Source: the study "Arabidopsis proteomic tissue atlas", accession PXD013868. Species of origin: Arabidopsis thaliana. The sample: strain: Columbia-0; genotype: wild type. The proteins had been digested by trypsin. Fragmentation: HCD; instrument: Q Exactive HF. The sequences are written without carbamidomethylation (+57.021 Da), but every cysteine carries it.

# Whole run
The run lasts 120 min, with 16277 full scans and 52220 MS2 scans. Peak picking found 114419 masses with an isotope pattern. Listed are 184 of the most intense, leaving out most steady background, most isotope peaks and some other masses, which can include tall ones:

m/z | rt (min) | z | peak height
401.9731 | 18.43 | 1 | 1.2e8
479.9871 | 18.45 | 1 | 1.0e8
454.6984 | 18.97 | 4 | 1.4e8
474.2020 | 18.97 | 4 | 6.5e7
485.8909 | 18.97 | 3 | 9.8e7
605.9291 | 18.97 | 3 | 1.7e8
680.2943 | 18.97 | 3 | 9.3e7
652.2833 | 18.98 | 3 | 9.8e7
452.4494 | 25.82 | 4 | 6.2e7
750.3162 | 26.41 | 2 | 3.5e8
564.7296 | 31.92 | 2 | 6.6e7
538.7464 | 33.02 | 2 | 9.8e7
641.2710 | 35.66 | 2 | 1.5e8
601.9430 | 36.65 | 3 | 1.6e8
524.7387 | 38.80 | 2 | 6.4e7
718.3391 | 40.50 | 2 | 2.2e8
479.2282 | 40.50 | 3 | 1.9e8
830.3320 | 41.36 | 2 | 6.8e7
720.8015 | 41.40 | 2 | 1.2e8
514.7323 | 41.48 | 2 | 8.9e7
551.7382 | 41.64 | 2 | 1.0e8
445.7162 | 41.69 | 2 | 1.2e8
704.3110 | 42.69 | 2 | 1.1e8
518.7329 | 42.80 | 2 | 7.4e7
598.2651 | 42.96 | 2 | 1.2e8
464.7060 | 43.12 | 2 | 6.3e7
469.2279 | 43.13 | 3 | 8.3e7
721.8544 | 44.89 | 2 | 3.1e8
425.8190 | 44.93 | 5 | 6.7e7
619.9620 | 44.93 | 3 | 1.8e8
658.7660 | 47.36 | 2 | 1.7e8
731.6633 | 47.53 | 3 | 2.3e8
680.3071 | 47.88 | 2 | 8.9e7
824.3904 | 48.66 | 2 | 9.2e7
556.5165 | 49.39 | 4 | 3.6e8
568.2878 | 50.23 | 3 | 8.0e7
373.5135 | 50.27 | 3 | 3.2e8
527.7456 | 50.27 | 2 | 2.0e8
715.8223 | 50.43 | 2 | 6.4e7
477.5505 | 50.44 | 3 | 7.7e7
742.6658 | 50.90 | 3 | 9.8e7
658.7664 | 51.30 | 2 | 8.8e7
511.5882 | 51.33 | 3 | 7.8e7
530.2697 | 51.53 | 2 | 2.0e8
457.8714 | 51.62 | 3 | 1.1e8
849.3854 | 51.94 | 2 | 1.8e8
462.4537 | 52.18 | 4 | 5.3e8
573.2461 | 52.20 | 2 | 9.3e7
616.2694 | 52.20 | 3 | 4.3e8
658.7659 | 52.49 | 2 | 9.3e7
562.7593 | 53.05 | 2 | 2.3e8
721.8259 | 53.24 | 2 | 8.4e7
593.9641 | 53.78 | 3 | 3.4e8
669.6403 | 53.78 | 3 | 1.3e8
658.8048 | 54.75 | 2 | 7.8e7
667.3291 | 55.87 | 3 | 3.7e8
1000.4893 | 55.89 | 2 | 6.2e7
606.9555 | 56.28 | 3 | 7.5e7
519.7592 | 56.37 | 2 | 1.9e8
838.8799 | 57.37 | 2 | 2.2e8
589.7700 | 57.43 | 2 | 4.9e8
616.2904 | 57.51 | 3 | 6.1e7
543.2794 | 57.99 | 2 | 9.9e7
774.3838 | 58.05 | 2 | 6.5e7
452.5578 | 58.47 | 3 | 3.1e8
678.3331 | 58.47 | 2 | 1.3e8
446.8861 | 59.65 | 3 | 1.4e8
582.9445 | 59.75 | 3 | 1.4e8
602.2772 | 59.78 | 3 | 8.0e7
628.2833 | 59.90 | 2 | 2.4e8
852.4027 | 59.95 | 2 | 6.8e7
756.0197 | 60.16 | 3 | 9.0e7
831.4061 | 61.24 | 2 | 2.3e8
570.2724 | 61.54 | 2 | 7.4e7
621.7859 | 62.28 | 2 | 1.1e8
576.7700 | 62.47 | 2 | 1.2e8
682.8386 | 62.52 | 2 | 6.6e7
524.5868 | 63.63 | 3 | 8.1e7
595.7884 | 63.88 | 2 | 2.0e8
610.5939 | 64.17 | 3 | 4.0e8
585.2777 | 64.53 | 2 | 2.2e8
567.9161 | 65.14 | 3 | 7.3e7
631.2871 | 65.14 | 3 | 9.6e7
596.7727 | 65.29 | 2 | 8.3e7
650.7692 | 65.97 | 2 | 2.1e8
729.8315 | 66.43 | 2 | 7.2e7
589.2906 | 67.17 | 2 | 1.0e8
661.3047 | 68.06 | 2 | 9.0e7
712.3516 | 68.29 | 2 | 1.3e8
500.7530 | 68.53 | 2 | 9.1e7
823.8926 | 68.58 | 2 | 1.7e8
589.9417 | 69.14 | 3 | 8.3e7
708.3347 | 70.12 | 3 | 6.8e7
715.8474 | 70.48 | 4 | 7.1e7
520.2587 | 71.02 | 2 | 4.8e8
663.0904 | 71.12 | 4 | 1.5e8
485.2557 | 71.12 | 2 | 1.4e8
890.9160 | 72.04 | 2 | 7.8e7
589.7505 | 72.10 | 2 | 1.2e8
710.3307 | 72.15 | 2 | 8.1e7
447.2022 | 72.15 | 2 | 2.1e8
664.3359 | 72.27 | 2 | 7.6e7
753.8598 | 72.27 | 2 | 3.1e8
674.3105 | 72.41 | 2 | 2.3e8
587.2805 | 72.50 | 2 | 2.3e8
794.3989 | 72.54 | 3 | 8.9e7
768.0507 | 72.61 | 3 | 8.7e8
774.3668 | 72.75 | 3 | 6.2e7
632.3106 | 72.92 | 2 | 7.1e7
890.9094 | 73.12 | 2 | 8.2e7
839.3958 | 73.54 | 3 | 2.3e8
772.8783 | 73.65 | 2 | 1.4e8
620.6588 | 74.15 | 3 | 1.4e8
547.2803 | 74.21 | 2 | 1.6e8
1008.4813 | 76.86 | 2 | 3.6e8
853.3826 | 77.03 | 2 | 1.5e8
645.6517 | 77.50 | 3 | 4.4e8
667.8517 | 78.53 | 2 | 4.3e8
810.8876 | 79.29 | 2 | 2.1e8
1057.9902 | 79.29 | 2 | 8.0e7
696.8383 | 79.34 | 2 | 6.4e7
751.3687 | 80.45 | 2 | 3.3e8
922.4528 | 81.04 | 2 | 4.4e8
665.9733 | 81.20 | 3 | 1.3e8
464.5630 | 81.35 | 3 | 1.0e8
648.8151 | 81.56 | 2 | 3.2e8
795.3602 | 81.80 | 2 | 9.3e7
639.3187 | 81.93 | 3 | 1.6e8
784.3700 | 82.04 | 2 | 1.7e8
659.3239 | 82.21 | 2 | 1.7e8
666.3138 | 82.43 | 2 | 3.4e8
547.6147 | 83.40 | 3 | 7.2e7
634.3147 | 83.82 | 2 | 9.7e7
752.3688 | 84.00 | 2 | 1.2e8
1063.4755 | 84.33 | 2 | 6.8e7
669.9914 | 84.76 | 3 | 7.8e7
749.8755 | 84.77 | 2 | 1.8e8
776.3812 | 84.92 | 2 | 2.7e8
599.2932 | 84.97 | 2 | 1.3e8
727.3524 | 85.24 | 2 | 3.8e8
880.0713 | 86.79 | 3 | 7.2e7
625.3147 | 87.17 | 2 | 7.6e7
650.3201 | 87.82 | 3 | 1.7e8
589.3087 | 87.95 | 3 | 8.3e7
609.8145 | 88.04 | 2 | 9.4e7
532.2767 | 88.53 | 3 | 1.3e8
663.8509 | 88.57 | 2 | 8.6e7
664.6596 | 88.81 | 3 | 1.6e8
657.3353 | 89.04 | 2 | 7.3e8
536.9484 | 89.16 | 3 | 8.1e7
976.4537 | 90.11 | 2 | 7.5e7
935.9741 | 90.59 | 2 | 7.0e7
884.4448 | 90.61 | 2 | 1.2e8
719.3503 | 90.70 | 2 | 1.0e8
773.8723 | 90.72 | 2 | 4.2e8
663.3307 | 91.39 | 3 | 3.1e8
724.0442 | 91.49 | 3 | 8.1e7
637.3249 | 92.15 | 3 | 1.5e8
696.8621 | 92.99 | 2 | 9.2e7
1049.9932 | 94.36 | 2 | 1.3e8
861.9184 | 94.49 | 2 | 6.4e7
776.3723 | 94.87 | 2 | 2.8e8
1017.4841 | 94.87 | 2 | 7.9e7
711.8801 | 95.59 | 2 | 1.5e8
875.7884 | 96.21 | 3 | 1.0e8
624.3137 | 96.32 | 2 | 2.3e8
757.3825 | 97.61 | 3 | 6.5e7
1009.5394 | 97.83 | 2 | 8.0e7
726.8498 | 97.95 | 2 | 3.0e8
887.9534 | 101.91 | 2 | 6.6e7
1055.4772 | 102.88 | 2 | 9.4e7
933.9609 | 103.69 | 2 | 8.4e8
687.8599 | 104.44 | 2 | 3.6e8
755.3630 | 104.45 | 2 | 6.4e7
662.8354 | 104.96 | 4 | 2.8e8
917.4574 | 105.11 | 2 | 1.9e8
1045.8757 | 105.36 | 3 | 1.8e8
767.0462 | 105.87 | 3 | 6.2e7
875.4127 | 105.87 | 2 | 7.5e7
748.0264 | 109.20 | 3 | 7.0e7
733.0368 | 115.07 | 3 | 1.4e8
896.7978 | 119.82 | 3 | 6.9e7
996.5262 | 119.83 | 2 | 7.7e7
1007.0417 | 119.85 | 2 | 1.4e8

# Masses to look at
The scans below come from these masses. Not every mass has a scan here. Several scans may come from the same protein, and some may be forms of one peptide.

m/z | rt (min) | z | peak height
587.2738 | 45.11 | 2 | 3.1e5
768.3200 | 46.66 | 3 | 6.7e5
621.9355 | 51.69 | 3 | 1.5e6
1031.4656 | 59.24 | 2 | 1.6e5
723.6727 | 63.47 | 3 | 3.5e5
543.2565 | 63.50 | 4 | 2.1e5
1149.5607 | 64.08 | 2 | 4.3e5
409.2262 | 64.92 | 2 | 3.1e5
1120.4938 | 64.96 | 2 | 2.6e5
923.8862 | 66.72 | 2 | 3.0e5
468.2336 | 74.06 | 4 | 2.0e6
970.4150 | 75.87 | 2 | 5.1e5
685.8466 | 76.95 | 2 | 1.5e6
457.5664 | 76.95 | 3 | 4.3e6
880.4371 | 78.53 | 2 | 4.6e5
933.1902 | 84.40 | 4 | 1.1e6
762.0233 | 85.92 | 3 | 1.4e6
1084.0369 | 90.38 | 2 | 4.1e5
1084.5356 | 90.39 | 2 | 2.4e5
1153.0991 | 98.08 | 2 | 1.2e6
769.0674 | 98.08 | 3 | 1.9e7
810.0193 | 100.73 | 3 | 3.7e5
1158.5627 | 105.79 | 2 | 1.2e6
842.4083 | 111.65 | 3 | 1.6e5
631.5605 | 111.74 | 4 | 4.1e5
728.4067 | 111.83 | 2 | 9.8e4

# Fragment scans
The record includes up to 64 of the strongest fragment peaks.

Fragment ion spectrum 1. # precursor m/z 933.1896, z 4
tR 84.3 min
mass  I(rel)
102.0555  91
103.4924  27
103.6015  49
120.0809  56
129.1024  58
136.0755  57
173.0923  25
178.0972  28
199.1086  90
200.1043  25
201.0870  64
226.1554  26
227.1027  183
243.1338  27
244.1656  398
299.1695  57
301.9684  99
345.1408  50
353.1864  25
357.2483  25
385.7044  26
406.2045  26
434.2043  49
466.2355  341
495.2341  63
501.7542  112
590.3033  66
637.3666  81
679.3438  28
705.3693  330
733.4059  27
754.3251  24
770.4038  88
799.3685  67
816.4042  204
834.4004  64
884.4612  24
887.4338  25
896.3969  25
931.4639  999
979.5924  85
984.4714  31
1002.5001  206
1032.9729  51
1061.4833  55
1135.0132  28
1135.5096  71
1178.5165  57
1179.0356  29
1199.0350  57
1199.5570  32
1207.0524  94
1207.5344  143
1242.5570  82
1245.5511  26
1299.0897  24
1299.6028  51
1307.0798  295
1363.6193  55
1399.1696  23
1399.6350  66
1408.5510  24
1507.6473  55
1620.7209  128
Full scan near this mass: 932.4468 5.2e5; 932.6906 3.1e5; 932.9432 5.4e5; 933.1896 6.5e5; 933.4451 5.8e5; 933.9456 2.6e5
Peptide matches: {"TANFWGLGHSNNNQLHASN[Deamidated]GFSGAEIAPEPIQNHP as its M+2 isotope": 0.70, "TANFWGLGHSNNN[Deamidated]QLHASNGFSGAEIAPEPIQNHP as its M+2 isotope": 0.10}
Protein: hypothetical protein (AXX17_At1g69590, A0A178WIZ2), if the peptide is right
Annotated peaks, taking the likeliest candidate:
102.0555 Imm-E
120.0809 Imm-F
173.0923 b2
199.1086 int(PE-CO)
201.0870 int(AE)
227.1027 int(PE)
243.1338 int(EI)
345.1408 int(SGAE)
353.1864 y6++
434.2043 b4
466.2355 y8++
495.2341 y4
501.7542 y9++
590.3033 int(PIQNH)
679.3438 int(PEPIQN)
705.3693 y6
816.4042 y7-H2O
931.4639 y8
984.4714 b9
1002.5001 y9
1032.9729 b19++
1061.4833 b20++
1135.0132 b21++
1135.5096 b21++ 13C
1178.5165 b22++
1207.0524 b23++
1242.5570 b24++
1307.0798 b25++
1363.6193 b26++

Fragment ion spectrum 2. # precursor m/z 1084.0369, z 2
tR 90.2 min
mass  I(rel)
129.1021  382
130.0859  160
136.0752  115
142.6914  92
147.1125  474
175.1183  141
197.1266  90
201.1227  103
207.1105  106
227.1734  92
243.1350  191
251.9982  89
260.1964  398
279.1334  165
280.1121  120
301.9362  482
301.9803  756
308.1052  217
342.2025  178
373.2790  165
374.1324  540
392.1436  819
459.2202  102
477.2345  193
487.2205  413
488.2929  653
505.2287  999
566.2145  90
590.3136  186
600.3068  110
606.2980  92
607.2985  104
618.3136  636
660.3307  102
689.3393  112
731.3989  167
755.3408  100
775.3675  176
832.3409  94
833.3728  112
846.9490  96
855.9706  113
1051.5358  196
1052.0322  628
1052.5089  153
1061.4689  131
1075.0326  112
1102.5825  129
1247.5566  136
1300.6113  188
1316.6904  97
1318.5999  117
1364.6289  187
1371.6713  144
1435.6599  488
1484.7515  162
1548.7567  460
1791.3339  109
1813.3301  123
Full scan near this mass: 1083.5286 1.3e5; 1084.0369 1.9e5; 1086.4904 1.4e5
Peptide matches: {"EFDLILAM[Oxidation]DDQNKEDILK as its M+1 isotope": 0.99}
Protein: ADP-ribosyl cyclase/cyclic ADP-ribose hydrolase (B7U881)
Annotated peaks:
129.1021 y1-H2O
130.0859 y1-NH3
147.1125 y1
227.1734 int(LI)
260.1964 y2
342.2025 int(DLI)
373.2790 y3
374.1324 b3-H2O
392.1436 b3
477.2345 a4
487.2205 b4-H2O
505.2287 b4
590.3136 a5
600.3068 b5-H2O
618.3136 b5
731.3989 b6
775.3675 b13++
1051.5358 precursor-CH4SO++
1052.0322 precursor-CH4SO++ 13C
1075.0326 precursor-NH3++
1102.5825 y9
1364.6289 y11
1371.6713 y12-CH4SO
1435.6599 y12
1484.7515 y13-CH4SO
1548.7567 y13

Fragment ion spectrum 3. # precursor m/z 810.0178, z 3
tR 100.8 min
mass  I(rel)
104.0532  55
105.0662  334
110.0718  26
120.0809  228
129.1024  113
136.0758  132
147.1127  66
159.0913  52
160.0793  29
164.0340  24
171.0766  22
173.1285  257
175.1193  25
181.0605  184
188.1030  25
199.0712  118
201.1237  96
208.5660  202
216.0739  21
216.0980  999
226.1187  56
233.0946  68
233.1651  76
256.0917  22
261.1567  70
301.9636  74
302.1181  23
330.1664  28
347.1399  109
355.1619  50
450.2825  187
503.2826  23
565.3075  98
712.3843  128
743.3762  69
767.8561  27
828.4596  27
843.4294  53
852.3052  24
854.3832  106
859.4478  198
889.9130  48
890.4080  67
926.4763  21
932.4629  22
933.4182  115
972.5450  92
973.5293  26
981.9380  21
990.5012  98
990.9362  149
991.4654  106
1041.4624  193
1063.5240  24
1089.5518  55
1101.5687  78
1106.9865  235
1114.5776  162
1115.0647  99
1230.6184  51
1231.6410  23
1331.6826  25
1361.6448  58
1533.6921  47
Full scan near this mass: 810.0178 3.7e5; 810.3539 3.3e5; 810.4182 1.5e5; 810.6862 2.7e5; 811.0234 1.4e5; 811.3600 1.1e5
Peptide matches: {"SQMTDSASSGDMEEIFFDFRK": 0.99}
Protein: Probable manganese-transporting ATPase PDR2 (PDR2, Q9LT02)
Annotated peaks:
104.0532 Imm-M
120.0809 Imm-F
129.1024 y1-H2O
147.1127 y1
188.1030 a2
199.0712 b2-NH3
216.0980 b2
233.0946 int(MT)
347.1399 b3
450.2825 y3
565.3075 y4
712.3843 y5
854.3832 y14++
859.4478 y6
889.9130 y15++
890.4080 y15++ 13C
933.4182 y16++
972.5450 y7
981.9380 y17-H2O++
990.9362 y17++
1041.4624 y18++
1101.5687 y8
1106.9865 y19++
1230.6184 y9
1361.6448 y10
1533.6921 y12

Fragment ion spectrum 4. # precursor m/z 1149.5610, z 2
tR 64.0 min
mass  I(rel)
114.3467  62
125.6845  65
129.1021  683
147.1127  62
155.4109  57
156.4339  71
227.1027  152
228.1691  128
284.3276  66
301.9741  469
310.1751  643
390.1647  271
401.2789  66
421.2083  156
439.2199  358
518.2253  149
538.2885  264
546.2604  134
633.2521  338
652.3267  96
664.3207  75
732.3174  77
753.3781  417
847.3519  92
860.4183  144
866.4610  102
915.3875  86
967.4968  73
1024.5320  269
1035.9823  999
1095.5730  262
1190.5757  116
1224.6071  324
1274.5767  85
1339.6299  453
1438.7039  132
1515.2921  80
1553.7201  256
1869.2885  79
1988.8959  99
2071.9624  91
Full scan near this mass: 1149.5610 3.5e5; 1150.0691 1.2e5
Peptide matches: {"VKPEYQDVDEAGTITNVEYK": 0.99}
Protein: Cell division topological specificity factor homolog, chloroplastic (MINE1, Q9C4Z7)
Annotated peaks:
129.1021 y1-H2O
147.1127 y1
227.1027 int(PE)
228.1691 b2
310.1751 y2
390.1647 int(PEY)
421.2083 y3-H2O
439.2199 y3
518.2253 int(PEYQ)
538.2885 y4
633.2521 int(PEYQD)
652.3267 y5
732.3174 int(PEYQDV)
753.3781 y6
860.4183 b7
866.4610 y7
967.4968 y8
1024.5320 y9
1035.9823 y18++
1095.5730 y10
1224.6071 y11
1274.5767 b11
1339.6299 y12
1438.7039 y13
1553.7201 y14

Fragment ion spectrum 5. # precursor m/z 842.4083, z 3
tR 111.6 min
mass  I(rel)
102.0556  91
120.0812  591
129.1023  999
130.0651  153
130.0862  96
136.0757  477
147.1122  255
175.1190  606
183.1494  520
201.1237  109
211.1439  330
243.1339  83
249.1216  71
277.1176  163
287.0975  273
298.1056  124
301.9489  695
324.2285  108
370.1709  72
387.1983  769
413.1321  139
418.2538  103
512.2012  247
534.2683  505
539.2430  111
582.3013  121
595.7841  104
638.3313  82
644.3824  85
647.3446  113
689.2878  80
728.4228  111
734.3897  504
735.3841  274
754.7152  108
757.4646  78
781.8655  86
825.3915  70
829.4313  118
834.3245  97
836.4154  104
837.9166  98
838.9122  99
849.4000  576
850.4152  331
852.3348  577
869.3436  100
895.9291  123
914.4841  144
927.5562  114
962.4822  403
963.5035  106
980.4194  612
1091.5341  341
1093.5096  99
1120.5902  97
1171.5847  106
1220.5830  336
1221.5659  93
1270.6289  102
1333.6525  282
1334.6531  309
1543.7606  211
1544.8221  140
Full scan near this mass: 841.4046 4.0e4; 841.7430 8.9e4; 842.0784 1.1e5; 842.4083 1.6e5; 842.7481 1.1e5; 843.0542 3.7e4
Peptide matches: {"ERDQCYKPILEELDSLFPDR as its M+2 isotope": 0.99}
Protein: carnosine N-methyltransferase (AT9943_LOCUS8260, A0A7G2EGS3)
Annotated peaks:
102.0556 a1
120.0812 Imm-F
136.0757 Imm-Y
175.1190 y1
183.1494 int(PI-CO)
201.1237 int(SL)
211.1439 int(PI)
243.1339 int(LE)
324.2285 int(PIL)
370.1709 y3-NH3
387.1983 y3
512.2012 b4-NH3
534.2683 y4
539.2430 b8++
595.7841 b9++
647.3446 y5
734.3897 y6
834.3245 b6-H2O
837.9166 b13++
849.4000 y7
852.3348 b6
962.4822 y8
980.4194 b7
1091.5341 y9
1220.5830 y10
1333.6525 y11
1334.6531 y11 13C

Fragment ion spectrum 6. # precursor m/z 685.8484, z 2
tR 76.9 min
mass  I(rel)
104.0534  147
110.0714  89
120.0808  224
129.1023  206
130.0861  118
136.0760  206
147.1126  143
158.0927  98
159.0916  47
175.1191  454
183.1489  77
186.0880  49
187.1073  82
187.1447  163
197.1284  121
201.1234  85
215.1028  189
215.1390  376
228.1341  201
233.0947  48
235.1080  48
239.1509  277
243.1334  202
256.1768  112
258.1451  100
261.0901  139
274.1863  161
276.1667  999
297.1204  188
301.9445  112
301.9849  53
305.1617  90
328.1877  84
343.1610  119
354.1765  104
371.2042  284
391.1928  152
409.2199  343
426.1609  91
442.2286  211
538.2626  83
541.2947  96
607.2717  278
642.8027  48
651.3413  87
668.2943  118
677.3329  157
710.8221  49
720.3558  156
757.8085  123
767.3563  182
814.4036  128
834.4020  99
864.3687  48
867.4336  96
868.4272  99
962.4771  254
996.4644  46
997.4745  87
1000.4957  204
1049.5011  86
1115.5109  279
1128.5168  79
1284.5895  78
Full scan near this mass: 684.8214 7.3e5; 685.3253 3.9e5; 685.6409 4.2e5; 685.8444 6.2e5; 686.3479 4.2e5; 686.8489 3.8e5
Peptide matches: {"VRDWYLESFR": 0.99}
Protein: [Pyruvate dehydrogenase (acetyl-transferring)] kinase, mitochondrial (PDK, Q9SBJ1)
Annotated peaks:
120.0808 Imm-F
136.0760 Imm-Y
158.0927 y1-NH3
159.0916 Imm-W
175.1191 y1
239.1509 b2-NH3
256.1768 b2
305.1617 y2-NH3
354.1765 b3-NH3
371.2042 b3
409.2199 y3
538.2626 y4
651.3413 y5
677.3329 precursor-NH3++
720.3558 b5
814.4036 y6
962.4771 b7
1000.4957 y7
1049.5011 b8
1115.5109 y8

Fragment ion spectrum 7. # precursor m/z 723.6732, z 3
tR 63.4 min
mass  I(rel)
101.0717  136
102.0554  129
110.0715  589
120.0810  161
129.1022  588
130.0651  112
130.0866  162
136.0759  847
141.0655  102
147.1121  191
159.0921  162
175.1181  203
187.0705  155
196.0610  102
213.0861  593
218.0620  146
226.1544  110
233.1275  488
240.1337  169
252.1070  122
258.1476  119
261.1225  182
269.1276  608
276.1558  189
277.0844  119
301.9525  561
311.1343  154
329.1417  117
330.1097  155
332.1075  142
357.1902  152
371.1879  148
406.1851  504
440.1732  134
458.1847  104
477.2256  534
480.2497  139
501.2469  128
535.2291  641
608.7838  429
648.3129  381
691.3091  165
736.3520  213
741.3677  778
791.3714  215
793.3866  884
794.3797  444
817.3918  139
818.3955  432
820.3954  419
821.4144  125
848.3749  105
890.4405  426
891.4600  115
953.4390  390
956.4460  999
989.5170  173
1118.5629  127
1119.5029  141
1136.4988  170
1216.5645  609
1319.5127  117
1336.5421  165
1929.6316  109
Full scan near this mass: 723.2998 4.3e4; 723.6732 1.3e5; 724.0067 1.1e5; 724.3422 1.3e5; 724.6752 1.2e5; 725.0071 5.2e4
Peptide matches: {"HNDKFVPDPYYGGAQGFEK": 0.99}
Protein: ADP-ribosyl cyclase/cyclic ADP-ribose hydrolase (B7U881)
Annotated peaks:
101.0717 Imm-Q
102.0554 Imm-E
110.0715 Imm-H
120.0810 Imm-F
129.1022 y1-H2O
130.0866 y1-NH3
136.0759 Imm-Y
147.1121 y1
213.0861 int(PD)
233.1275 int(PY-CO)
252.1070 b2
258.1476 y2-H2O
261.1225 int(PY)
276.1558 y2
371.1879 b6++
477.2256 b8++
480.2497 y4
608.7838 y11++
736.3520 y7
741.3677 b6
793.3866 y8
820.3954 b7-H2O
953.4390 b8
956.4460 y9
1119.5029 y10
1216.5645 y11

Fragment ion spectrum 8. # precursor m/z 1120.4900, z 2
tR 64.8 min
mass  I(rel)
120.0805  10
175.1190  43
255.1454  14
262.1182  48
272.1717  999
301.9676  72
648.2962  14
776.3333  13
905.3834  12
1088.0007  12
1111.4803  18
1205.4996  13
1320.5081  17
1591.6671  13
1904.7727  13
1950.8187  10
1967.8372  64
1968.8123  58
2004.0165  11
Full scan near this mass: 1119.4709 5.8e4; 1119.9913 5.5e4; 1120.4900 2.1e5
Peptide matches: {"FNIDSAGTIDYHEGNM[Oxidation]ADPR as its M+1 isotope": 0.90}
Protein: ADP-ribosyl cyclase/cyclic ADP-ribose hydrolase (B7U881)
Annotated peaks:
120.0805 Imm-F
175.1190 y1
255.1454 y2-NH3
262.1182 b2
272.1717 y2
648.2962 b6
776.3333 y7
905.3834 y8
1111.4803 precursor-NH3++
1205.4996 y10
1320.5081 y11
1591.6671 y14

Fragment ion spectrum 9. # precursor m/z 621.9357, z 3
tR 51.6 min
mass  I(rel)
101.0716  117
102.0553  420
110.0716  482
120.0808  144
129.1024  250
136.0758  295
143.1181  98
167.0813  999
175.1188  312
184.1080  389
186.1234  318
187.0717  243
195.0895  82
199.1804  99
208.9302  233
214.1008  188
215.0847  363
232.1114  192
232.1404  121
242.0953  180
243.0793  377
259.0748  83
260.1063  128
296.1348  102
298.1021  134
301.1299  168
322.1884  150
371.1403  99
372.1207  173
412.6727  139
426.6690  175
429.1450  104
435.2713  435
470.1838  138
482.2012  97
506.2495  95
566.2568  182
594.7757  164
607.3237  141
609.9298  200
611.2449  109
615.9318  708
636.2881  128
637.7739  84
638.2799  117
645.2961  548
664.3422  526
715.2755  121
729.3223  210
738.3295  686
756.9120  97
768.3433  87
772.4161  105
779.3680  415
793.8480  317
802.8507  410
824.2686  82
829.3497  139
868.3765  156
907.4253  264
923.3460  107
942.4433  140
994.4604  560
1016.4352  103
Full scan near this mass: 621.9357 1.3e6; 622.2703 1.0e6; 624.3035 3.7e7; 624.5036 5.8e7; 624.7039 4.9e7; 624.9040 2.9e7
Peptide matches: {"QMEGETGHSQDGGDLFR": 0.99}
Protein: MAP3K epsilon protein kinase 2 (MAP3KE2, Q9SFB6)
Annotated peaks:
101.0716 a1
102.0553 Imm-E
110.0716 Imm-H
120.0808 Imm-F
175.1188 y1
187.0717 int(EG)
195.0895 int(GH)
232.1114 a2
242.0953 b2-H2O
243.0793 b2-NH3
260.1063 b2
296.1348 int(TGH)
322.1884 y2
371.1403 b3-H2O
372.1207 b3-NH3
426.6690 b8-H2O++
429.1450 b4-NH3
435.2713 y3
470.1838 b9-H2O++
566.2568 y10++
594.7757 y11++
607.3237 y5
615.9318 precursor-H2O+++
636.2881 y12-H2O++
645.2961 y12++
664.3422 y6
715.2755 b14++
729.3223 y14-H2O++
738.3295 y14++
779.3680 y7
793.8480 y15-H2O++
802.8507 y15++
868.3765 y16++
907.4253 y8
994.4604 y9

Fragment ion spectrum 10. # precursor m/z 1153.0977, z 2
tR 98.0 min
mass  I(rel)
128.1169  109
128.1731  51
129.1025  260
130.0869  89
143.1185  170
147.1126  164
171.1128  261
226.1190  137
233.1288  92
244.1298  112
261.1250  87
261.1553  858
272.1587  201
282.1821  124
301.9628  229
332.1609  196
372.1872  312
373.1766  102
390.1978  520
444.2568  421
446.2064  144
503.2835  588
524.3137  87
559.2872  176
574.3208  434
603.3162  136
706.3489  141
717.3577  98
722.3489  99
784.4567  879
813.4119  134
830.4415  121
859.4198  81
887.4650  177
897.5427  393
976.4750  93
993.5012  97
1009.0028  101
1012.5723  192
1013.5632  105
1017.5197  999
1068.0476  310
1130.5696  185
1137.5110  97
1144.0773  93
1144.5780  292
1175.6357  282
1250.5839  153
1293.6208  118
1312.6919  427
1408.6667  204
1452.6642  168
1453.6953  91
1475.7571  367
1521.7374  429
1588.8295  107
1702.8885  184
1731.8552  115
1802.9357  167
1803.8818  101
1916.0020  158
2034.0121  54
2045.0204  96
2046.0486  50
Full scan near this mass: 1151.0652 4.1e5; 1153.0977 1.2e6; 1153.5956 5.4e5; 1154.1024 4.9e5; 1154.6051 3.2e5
Peptide matches: {"GITPYANLYHYDLPLALENK": 0.99}
Protein: Beta-glucosidase 44 (BGLU44, Q9LV33)
Annotated peaks:
129.1025 y1-H2O
130.0869 y1-NH3
143.1185 a2
147.1126 y1
171.1128 b2
233.1288 int(PY-CO)
244.1298 y2-NH3
261.1250 int(PY)
261.1553 y2
272.1587 b3
282.1821 int(PLA)
332.1609 int(PYA)
372.1872 y3-H2O
373.1766 y3-NH3
390.1978 y3
446.2064 int(PYAN)
503.2835 y4
559.2872 int(PYANL)
574.3208 y5
603.3162 b6
717.3577 b7
722.3489 int(PYANLY)
784.4567 y7
813.4119 b8-NH3
830.4415 b8
887.4650 y15++
897.5427 y8
976.4750 b9-NH3
993.5012 b9
1009.0028 y17-NH3++
1012.5723 y9
1017.5197 y17++
1068.0476 y18++
1130.5696 b10
1144.0773 precursor-H2O++
1144.5780 precursor-NH3++
1175.6357 y10
1293.6208 b11
1312.6919 y11
1408.6667 b12
1475.7571 y12
1521.7374 b13
1588.8295 y13
1702.8885 y14
1731.8552 b15
1802.9357 b16
1916.0020 b17
2034.0121 y17
2045.0204 b18

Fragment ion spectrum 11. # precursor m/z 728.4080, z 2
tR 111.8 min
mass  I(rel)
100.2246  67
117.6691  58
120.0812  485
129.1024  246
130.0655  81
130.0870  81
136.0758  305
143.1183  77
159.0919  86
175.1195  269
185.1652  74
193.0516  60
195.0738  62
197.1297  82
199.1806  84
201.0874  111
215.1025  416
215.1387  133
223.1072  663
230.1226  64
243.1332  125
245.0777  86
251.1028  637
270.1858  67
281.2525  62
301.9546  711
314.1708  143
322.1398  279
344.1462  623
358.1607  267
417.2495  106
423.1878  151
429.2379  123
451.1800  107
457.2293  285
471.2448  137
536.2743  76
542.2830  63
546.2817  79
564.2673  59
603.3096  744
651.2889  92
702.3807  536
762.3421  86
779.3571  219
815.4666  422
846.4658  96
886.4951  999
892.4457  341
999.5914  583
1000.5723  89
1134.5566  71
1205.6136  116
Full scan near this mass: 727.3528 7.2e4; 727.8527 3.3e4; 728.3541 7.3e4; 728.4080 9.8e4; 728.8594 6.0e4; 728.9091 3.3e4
Peptide matches: {"VDEILALVGEEIR": 0.99}
Protein: Uncharacterized protein (At5g07950, A0A178UE60)
Annotated peaks:
175.1195 y1
215.1025 b2
215.1387 int(EI-CO)
243.1332 int(EI)
245.0777 int(DE)
344.1462 b3
358.1607 int(DEI)
417.2495 y3
429.2379 a4
457.2293 b4
471.2448 int(DEIL)
546.2817 y4
603.3096 y5
702.3807 y6
815.4666 y7
886.4951 y8
999.5914 y9
Likely interfering peptide: SYAELLQDLM[Oxidation]EK, charge 2, m/z 728.36; its peaks: b2 251.1028, b3 322.1398, b4 451.1800, y4 536.2743, b5 564.2673, y6 779.3571, y7 892.4457, y10 1205.6136

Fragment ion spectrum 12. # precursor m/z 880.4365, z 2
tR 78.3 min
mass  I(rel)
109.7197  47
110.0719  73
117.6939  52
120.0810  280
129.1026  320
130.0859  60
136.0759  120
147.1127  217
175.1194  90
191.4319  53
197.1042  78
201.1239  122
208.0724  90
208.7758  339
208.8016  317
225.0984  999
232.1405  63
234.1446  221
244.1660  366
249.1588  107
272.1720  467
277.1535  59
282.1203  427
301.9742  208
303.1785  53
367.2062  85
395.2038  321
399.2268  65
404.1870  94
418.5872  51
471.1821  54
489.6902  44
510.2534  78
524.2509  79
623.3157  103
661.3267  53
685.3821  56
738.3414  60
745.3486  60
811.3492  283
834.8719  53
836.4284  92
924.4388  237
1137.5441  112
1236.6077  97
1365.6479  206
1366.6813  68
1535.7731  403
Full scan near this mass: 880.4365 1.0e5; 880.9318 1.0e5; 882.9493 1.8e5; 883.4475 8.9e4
Peptide matches: {"SHGIEVNVLGEDFESK": 0.90}
Protein: Riboflavin biosynthesis protein PYRR, chloroplastic (C24_LOCUS14954, A0A5S9XIS3)
Annotated peaks:
110.0719 Imm-H
120.0810 Imm-F
129.1026 y1-H2O
130.0859 y1-NH3
147.1127 y1
197.1042 a2
225.0984 b2
234.1446 y2
282.1203 b3
367.2062 a4
395.2038 b4
399.2268 int(GIEV)
510.2534 y4
524.2509 b5
623.3157 b6
811.3492 y7
836.4284 b8
924.4388 y8
1137.5441 y10
1236.6077 y11
1365.6479 y12
1535.7731 y14

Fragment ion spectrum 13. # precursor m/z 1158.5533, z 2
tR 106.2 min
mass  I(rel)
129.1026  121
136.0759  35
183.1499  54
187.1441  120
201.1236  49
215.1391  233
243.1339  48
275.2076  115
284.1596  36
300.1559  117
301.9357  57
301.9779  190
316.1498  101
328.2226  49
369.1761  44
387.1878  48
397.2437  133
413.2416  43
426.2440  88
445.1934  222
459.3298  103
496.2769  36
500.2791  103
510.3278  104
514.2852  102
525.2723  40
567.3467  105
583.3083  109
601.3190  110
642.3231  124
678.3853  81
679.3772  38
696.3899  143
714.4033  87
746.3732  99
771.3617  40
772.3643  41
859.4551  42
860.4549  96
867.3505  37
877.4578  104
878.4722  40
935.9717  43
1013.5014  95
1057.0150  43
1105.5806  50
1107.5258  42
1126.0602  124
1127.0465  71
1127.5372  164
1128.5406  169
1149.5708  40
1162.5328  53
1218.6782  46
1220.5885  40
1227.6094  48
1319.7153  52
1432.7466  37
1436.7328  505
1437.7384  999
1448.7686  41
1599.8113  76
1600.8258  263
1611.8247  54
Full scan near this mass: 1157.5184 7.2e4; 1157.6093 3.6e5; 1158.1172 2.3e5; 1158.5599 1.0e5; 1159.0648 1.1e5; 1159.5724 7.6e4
Peptide matches: no peptide assigned

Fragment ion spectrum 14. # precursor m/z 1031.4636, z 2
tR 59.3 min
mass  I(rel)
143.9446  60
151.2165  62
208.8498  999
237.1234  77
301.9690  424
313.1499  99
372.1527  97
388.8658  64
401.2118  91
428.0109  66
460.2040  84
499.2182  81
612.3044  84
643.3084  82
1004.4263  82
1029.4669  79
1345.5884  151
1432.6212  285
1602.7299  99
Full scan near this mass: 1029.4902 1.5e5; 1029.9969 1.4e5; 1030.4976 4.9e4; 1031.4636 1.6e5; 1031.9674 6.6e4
Peptide matches: {"TASAEGLSTNTGEEASAITHD": 0.90}
Protein: Membrane steroid-binding protein 2 (MSBP2, Q9M2Z4)
Annotated peaks:
313.1499 b4-H2O
372.1527 y3
460.2040 b5
499.2182 b6-H2O
612.3044 b7-H2O
643.3084 y6
1029.4669 y10
1345.5884 y13
1432.6212 y14
1602.7299 y16

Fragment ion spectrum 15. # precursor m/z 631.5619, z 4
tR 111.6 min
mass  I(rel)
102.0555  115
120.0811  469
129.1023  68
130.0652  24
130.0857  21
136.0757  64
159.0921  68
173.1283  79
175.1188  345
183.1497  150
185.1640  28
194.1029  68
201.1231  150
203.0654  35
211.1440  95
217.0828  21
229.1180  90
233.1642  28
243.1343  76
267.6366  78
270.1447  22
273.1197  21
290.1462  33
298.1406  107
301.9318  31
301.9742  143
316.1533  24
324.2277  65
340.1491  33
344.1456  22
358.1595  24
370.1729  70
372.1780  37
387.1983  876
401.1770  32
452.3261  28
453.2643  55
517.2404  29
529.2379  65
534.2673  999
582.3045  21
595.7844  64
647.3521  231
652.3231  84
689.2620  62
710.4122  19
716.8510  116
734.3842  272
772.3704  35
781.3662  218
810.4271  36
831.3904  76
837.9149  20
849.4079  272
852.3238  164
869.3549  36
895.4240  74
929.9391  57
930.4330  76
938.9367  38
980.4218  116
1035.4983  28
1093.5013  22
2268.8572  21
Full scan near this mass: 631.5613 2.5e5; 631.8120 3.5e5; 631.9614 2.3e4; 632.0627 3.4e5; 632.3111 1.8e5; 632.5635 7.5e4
Peptide matches: {"ERDQCYKPILEELDSLFPDR": 0.99}
Protein: carnosine N-methyltransferase (AT9943_LOCUS8260, A0A7G2EGS3)
Annotated peaks:
102.0555 a1
120.0811 Imm-F
136.0757 Imm-Y
173.1283 int(SL-CO)
175.1188 y1
183.1497 int(PI-CO)
194.1029 y3++
201.1231 int(SL)
203.0654 int(DS)
211.1440 int(PI)
229.1180 int(LD)
243.1343 int(LE)
267.6366 y4++
273.1197 y2-NH3
290.1462 y2
324.2277 int(PIL)
340.1491 int(ELD-H2O)
358.1595 int(ELD)
370.1729 y3-NH3
372.1780 int(LEE)
387.1983 y3
401.1770 b3
452.3261 int(KPIL)
517.2404 y4-NH3
529.2379 b4
534.2673 y4
595.7844 b9++
647.3521 y5
652.3231 b10++
689.2620 b5
716.8510 b11++
734.3842 y6
772.3704 b12-H2O++
781.3662 b12++
831.3904 y7-H2O
837.9149 b13++
849.4079 y7
852.3238 b6
895.4240 b14++
929.9391 b15-H2O++
930.4330 b15-NH3++
938.9367 b15++
980.4218 b7

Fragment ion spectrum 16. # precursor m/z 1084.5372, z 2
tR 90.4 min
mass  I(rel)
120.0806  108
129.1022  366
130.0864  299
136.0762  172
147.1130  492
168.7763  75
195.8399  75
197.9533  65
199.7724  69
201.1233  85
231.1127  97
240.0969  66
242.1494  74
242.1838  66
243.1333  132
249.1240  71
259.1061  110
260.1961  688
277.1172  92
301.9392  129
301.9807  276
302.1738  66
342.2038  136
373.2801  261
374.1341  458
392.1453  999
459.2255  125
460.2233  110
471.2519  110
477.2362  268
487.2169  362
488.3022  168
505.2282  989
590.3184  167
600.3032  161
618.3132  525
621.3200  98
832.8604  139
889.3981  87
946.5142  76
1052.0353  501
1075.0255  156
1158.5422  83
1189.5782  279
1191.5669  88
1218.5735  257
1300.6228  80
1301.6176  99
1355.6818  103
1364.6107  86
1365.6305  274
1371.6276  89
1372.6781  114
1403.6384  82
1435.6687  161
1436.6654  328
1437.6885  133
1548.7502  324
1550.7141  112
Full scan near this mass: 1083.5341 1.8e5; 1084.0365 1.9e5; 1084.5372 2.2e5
Peptide matches: {"EFDLILAM[Oxidation]DDQNKEDILK as its M+2 isotope": 0.98}
Protein: ADP-ribosyl cyclase/cyclic ADP-ribose hydrolase (B7U881)
Annotated peaks:
120.0806 Imm-F
129.1022 y1-H2O
130.0864 y1-NH3
147.1130 y1
242.1838 y2-H2O
249.1240 a2
259.1061 b2-H2O
260.1961 y2
277.1172 b2
342.2038 int(DLI)
373.2801 y3
374.1341 b3-H2O
392.1453 b3
477.2362 a4
487.2169 b4-H2O
488.3022 y4
505.2282 b4
590.3184 a5
600.3032 b5-H2O
618.3132 b5
1075.0255 precursor-NH3++
1435.6687 y12
1436.6654 y12 13C
1548.7502 y13

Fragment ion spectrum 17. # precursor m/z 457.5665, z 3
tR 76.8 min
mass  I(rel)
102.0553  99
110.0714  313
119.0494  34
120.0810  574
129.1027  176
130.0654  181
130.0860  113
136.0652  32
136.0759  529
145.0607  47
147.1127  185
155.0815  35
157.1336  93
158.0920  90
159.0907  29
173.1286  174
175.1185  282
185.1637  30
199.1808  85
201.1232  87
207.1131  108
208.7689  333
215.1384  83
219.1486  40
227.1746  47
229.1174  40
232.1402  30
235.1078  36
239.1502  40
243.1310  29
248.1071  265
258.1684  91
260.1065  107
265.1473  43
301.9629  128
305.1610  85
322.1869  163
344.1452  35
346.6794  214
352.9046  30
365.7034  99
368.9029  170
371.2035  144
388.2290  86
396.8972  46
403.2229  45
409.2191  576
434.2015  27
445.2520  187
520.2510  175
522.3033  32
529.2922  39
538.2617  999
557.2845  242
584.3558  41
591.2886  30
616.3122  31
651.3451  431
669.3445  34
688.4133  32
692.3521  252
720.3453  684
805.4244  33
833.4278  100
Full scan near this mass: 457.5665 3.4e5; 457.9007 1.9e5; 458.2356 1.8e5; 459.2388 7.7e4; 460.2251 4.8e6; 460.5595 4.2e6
Same neutral mass as scan 6, in a different charge state and at about the same time. Recurring here: scan 6's b3, b5, y1, y3, y4 and y5.
Peptide matches: {"VRDWYLESFR": 0.99}
Protein: [Pyruvate dehydrogenase (acetyl-transferring)] kinase, mitochondrial (PDK, Q9SBJ1)
Annotated peaks:
102.0553 Imm-E
120.0810 b2-NH3++
136.0759 Imm-Y
158.0920 y1-NH3
159.0907 Imm-W
175.1185 y1
207.1131 int(SF-CO)
235.1078 int(SF)
239.1502 b2-NH3
305.1610 y2-NH3
322.1869 y2
371.2035 b3
409.2191 y3
520.2510 y4-H2O
538.2617 y4
557.2845 b4
651.3451 y5
692.3521 a5
720.3453 b5
833.4278 b6

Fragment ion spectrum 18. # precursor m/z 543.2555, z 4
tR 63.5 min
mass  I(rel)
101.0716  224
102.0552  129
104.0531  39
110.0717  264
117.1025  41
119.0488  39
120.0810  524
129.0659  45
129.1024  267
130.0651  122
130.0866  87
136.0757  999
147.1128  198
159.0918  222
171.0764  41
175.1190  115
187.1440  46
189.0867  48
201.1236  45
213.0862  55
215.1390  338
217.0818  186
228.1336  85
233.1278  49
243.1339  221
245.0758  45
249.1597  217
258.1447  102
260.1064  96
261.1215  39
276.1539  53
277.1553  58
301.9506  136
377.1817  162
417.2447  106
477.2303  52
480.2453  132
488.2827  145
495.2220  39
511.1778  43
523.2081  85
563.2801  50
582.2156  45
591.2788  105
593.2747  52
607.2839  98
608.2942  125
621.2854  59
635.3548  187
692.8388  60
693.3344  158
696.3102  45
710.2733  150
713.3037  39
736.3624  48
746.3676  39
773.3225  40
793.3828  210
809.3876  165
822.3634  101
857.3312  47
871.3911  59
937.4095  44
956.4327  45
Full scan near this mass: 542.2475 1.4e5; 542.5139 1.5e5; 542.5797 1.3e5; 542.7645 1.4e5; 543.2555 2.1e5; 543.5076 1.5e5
Peptide matches: {"HNDKFVPDPYYGGAQGFEK as its M+1 isotope": 0.98}
Protein: ADP-ribosyl cyclase/cyclic ADP-ribose hydrolase (B7U881)
Annotated peaks:
101.0716 Imm-Q
102.0552 Imm-E
110.0717 Imm-H
120.0810 Imm-F
129.1024 y1-H2O
130.0866 y1-NH3
136.0757 Imm-Y
147.1128 y1
258.1447 y2-H2O
276.1539 y2
477.2303 b8++
480.2453 y4
495.2220 b4
591.2788 y5-NH3
607.2839 b10++
608.2942 y5
736.3624 y7
793.3828 y8
956.4327 y9

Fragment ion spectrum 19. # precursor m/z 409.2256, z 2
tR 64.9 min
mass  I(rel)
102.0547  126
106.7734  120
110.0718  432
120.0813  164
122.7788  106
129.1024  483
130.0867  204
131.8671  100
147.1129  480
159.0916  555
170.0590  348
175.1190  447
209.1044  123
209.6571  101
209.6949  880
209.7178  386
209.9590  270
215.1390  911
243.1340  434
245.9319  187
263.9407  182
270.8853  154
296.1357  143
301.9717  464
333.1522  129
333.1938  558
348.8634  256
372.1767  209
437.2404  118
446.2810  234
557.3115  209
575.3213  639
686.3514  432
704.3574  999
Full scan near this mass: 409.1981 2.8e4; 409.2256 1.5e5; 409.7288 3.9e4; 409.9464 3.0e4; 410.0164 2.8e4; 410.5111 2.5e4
Peptide matches: {"LEELASR": 0.90}
Protein: Probable calcium-binding protein CML36 (CML36, Q9SS31) (or a close relative)
Annotated peaks:
102.0547 Imm-E
175.1190 y1
215.1390 a2
243.1340 b2
372.1767 b3
686.3514 y6-H2O
704.3574 y6

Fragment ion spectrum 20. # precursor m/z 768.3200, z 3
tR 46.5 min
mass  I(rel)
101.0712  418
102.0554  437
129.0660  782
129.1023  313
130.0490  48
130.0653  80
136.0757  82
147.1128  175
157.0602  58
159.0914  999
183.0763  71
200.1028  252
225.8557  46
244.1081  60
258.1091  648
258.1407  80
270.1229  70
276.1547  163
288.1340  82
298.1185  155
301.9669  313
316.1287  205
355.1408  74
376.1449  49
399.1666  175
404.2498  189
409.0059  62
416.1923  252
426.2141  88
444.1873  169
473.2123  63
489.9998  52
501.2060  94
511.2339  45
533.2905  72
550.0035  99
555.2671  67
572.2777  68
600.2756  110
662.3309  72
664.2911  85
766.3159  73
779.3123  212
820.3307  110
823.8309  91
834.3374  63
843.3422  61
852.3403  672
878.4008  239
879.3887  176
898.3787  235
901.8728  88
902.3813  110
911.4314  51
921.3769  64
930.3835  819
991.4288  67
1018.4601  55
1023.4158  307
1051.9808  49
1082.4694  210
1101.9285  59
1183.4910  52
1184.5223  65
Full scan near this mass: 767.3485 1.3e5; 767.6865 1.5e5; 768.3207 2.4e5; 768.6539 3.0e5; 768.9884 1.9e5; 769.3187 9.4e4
Peptide matches: {"GAEWGVGDCSTTGM[Oxidation]TDEEKEK": 0.99}
Protein: Uncharacterized protein (At2g03420, A0A654ET57)
Annotated peaks:
101.0712 a2
102.0554 Imm-E
129.0660 b2
129.1023 y1-H2O
147.1128 y1
159.0914 Imm-W
244.1081 int(WG)
258.1091 b3
258.1407 y2-H2O
276.1547 y2
288.1340 int(EW-CO)
298.1185 int(EW-H2O)
316.1287 int(EW)
404.2498 y3
416.1923 a4
444.1873 b4
473.2123 a5
501.2060 b5
533.2905 y4
572.2777 a6
600.2756 b6
662.3309 y5
766.3159 y13++
823.8309 y14++
843.3422 y15-H2O++
852.3403 y15++
878.4008 y7
898.3787 y17-CH4SO++
901.8728 y16++
902.3813 y16++ 13C
921.3769 y17-H2O++
930.3835 y17++
991.4288 y18-CH4SO++
1018.4601 y9-CH4SO
1023.4158 y18++
1082.4694 y9

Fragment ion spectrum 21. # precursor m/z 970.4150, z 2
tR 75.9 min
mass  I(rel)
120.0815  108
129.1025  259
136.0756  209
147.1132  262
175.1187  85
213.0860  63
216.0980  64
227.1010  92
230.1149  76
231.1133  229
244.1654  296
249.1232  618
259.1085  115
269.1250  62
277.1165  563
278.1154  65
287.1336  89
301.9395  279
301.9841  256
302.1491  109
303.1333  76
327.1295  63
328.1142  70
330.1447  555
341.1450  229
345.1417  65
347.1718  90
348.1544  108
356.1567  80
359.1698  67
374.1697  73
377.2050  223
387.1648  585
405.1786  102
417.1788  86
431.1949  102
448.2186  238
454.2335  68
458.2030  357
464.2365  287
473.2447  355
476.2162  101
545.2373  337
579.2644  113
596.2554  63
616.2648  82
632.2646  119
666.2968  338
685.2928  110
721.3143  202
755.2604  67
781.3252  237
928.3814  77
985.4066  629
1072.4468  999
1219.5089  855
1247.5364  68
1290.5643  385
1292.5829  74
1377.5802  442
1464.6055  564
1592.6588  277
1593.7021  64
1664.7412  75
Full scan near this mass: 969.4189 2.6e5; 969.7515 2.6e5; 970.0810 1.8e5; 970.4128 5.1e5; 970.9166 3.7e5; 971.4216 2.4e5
Peptide matches: {"EFAGASSAFSGFDSDSTEK": 0.99}
Protein: Mitogen-activated protein kinase kinase kinase 3 (MAPKKK3, F4HRJ4)
Annotated peaks:
120.0815 Imm-F
129.1025 y1-H2O
147.1132 y1
216.0980 int(GAS)
249.1232 a2
259.1085 b2-H2O
277.1165 b2
287.1336 int(AGAS)
303.1333 int(GASS)
330.1447 b3-H2O
347.1718 int(FAGA)
348.1544 b3
377.2050 y3
387.1648 b4-H2O
405.1786 b4
448.2186 a5
458.2030 b5-H2O
464.2365 y4
476.2162 b5
545.2373 b6-H2O
579.2644 y5
632.2646 b7-H2O
666.2968 y6
721.3143 b8
781.3252 y7
928.3814 y8
985.4066 y9
1072.4468 y10
1219.5089 y11
1290.5643 y12
1377.5802 y13
1464.6055 y14
1592.6588 y16

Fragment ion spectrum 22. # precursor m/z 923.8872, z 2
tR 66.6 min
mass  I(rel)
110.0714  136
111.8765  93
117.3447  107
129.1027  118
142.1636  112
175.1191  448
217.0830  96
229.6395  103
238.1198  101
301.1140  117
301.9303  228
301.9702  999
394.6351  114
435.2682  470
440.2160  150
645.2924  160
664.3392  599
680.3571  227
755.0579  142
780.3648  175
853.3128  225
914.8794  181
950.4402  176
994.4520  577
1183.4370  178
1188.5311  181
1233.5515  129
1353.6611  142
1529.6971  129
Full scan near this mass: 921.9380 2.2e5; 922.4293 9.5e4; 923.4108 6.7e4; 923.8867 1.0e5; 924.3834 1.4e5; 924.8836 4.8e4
Against scan 9, this peptide measures about 17.03 Da lighter. The peaks in common include scan 9's y1, y3, y6, y9 and y12++.
Peptide matches: {"[Gln->pyro-Glu]-QMEGETGHSQDGGDLFR": 0.90}
Protein: MAP3K epsilon protein kinase 2 (MAP3KE2, Q9SFB6)
Annotated peaks:
110.0714 Imm-H
175.1191 y1
301.1140 int(QDG)
435.2682 y3
645.2924 y12++
664.3392 y6
853.3128 b8
914.8794 precursor-H2O++
994.4520 y9
1183.4370 b11
1188.5311 y11

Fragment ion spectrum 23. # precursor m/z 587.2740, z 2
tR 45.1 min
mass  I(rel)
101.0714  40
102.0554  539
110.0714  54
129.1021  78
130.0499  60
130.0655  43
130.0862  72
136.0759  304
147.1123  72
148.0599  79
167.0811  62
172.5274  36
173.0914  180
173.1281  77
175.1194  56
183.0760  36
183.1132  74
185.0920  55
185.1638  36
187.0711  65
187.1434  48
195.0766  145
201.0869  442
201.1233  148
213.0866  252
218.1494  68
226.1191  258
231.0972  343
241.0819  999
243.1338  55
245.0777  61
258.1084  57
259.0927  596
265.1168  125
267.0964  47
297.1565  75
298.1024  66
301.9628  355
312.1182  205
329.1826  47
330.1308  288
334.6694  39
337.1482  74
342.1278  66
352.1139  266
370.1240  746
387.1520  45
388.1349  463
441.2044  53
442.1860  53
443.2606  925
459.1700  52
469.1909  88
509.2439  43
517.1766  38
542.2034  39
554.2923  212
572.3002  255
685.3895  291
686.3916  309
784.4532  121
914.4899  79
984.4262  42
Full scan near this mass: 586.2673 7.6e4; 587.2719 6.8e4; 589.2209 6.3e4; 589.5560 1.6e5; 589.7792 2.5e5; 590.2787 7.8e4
Peptide matches: unknown

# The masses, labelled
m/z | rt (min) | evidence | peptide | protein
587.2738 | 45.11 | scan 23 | no label | -
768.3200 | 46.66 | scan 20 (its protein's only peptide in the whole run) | GAEWGVGDCSTTGM[Oxidation]TDEEKEK | Uncharacterized protein (A0A654ET57) (rests on one peptide)
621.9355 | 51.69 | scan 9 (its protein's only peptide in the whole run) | QMEGETGHSQDGGDLFR | MAP3KE2 (rests on one peptide)
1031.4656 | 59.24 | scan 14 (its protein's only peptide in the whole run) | TASAEGLSTNTGEEASAITHD | MSBP2 (rests on one peptide)
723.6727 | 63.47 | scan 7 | HNDKFVPDPYYGGAQGFEK | ADP-ribosyl cyclase/cyclic ADP-ribose hydrolase (B7U881)
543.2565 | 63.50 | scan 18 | HNDKFVPDPYYGGAQGFEK as its M+1 isotope | ADP-ribosyl cyclase/cyclic ADP-ribose hydrolase (B7U881)
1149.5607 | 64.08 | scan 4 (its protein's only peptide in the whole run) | VKPEYQDVDEAGTITNVEYK | MINE1 (rests on one peptide)
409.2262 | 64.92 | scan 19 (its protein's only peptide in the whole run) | LEELASR | CML36 (or a close relative) (rests on one peptide)
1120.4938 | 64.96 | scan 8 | FNIDSAGTIDYHEGNM[Oxidation]ADPR as its M+1 isotope | ADP-ribosyl cyclase/cyclic ADP-ribose hydrolase (B7U881)
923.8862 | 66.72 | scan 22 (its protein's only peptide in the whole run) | [Gln->pyro-Glu]-QMEGETGHSQDGGDLFR | MAP3KE2 (rests on one peptide)
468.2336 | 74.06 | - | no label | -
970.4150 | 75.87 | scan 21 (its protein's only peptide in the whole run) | EFAGASSAFSGFDSDSTEK | MAPKKK3 (rests on one peptide)
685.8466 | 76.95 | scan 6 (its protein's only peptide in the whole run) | VRDWYLESFR | PDK (rests on one peptide)
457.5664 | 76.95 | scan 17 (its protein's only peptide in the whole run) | VRDWYLESFR | PDK (rests on one peptide)
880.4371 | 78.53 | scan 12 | SHGIEVNVLGEDFESK | Riboflavin biosynthesis protein PYRR, chloroplastic (A0A5S9XIS3)
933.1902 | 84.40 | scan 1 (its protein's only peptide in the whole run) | TANFWGLGHSNNNQLHASN[Deamidated]GFSGAEIAPEPIQNHP as its M+2 isotope (uncertain) | hypothetical protein (A0A178WIZ2), if the peptide is right (rests on one peptide)
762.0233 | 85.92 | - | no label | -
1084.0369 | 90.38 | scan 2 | EFDLILAM[Oxidation]DDQNKEDILK as its M+1 isotope | ADP-ribosyl cyclase/cyclic ADP-ribose hydrolase (B7U881)
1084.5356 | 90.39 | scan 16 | EFDLILAM[Oxidation]DDQNKEDILK as its M+2 isotope | ADP-ribosyl cyclase/cyclic ADP-ribose hydrolase (B7U881)
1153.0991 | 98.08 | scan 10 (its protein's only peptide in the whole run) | GITPYANLYHYDLPLALENK | BGLU44 (rests on one peptide)
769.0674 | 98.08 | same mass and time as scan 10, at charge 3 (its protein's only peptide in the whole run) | GITPYANLYHYDLPLALENK | BGLU44 (rests on one peptide)
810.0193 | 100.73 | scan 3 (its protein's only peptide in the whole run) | SQMTDSASSGDMEEIFFDFRK | PDR2 (rests on one peptide)
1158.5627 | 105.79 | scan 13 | no label | -
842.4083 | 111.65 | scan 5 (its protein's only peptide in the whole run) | ERDQCYKPILEELDSLFPDR as its M+2 isotope | carnosine N-methyltransferase (A0A7G2EGS3) (rests on one peptide)
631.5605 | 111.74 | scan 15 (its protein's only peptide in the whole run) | ERDQCYKPILEELDSLFPDR | carnosine N-methyltransferase (A0A7G2EGS3) (rests on one peptide)
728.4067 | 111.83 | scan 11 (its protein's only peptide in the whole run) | VDEILALVGEEIR | Uncharacterized protein (A0A178UE60) (rests on one peptide)

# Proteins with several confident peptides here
- Scans 2, 7, 8, 16 and 18: 3 peptides of ADP-ribosyl cyclase/cyclic ADP-ribose hydrolase (B7U881). These scans cover residues 48-67, 93-110 and 139-157 of its 1093 residues.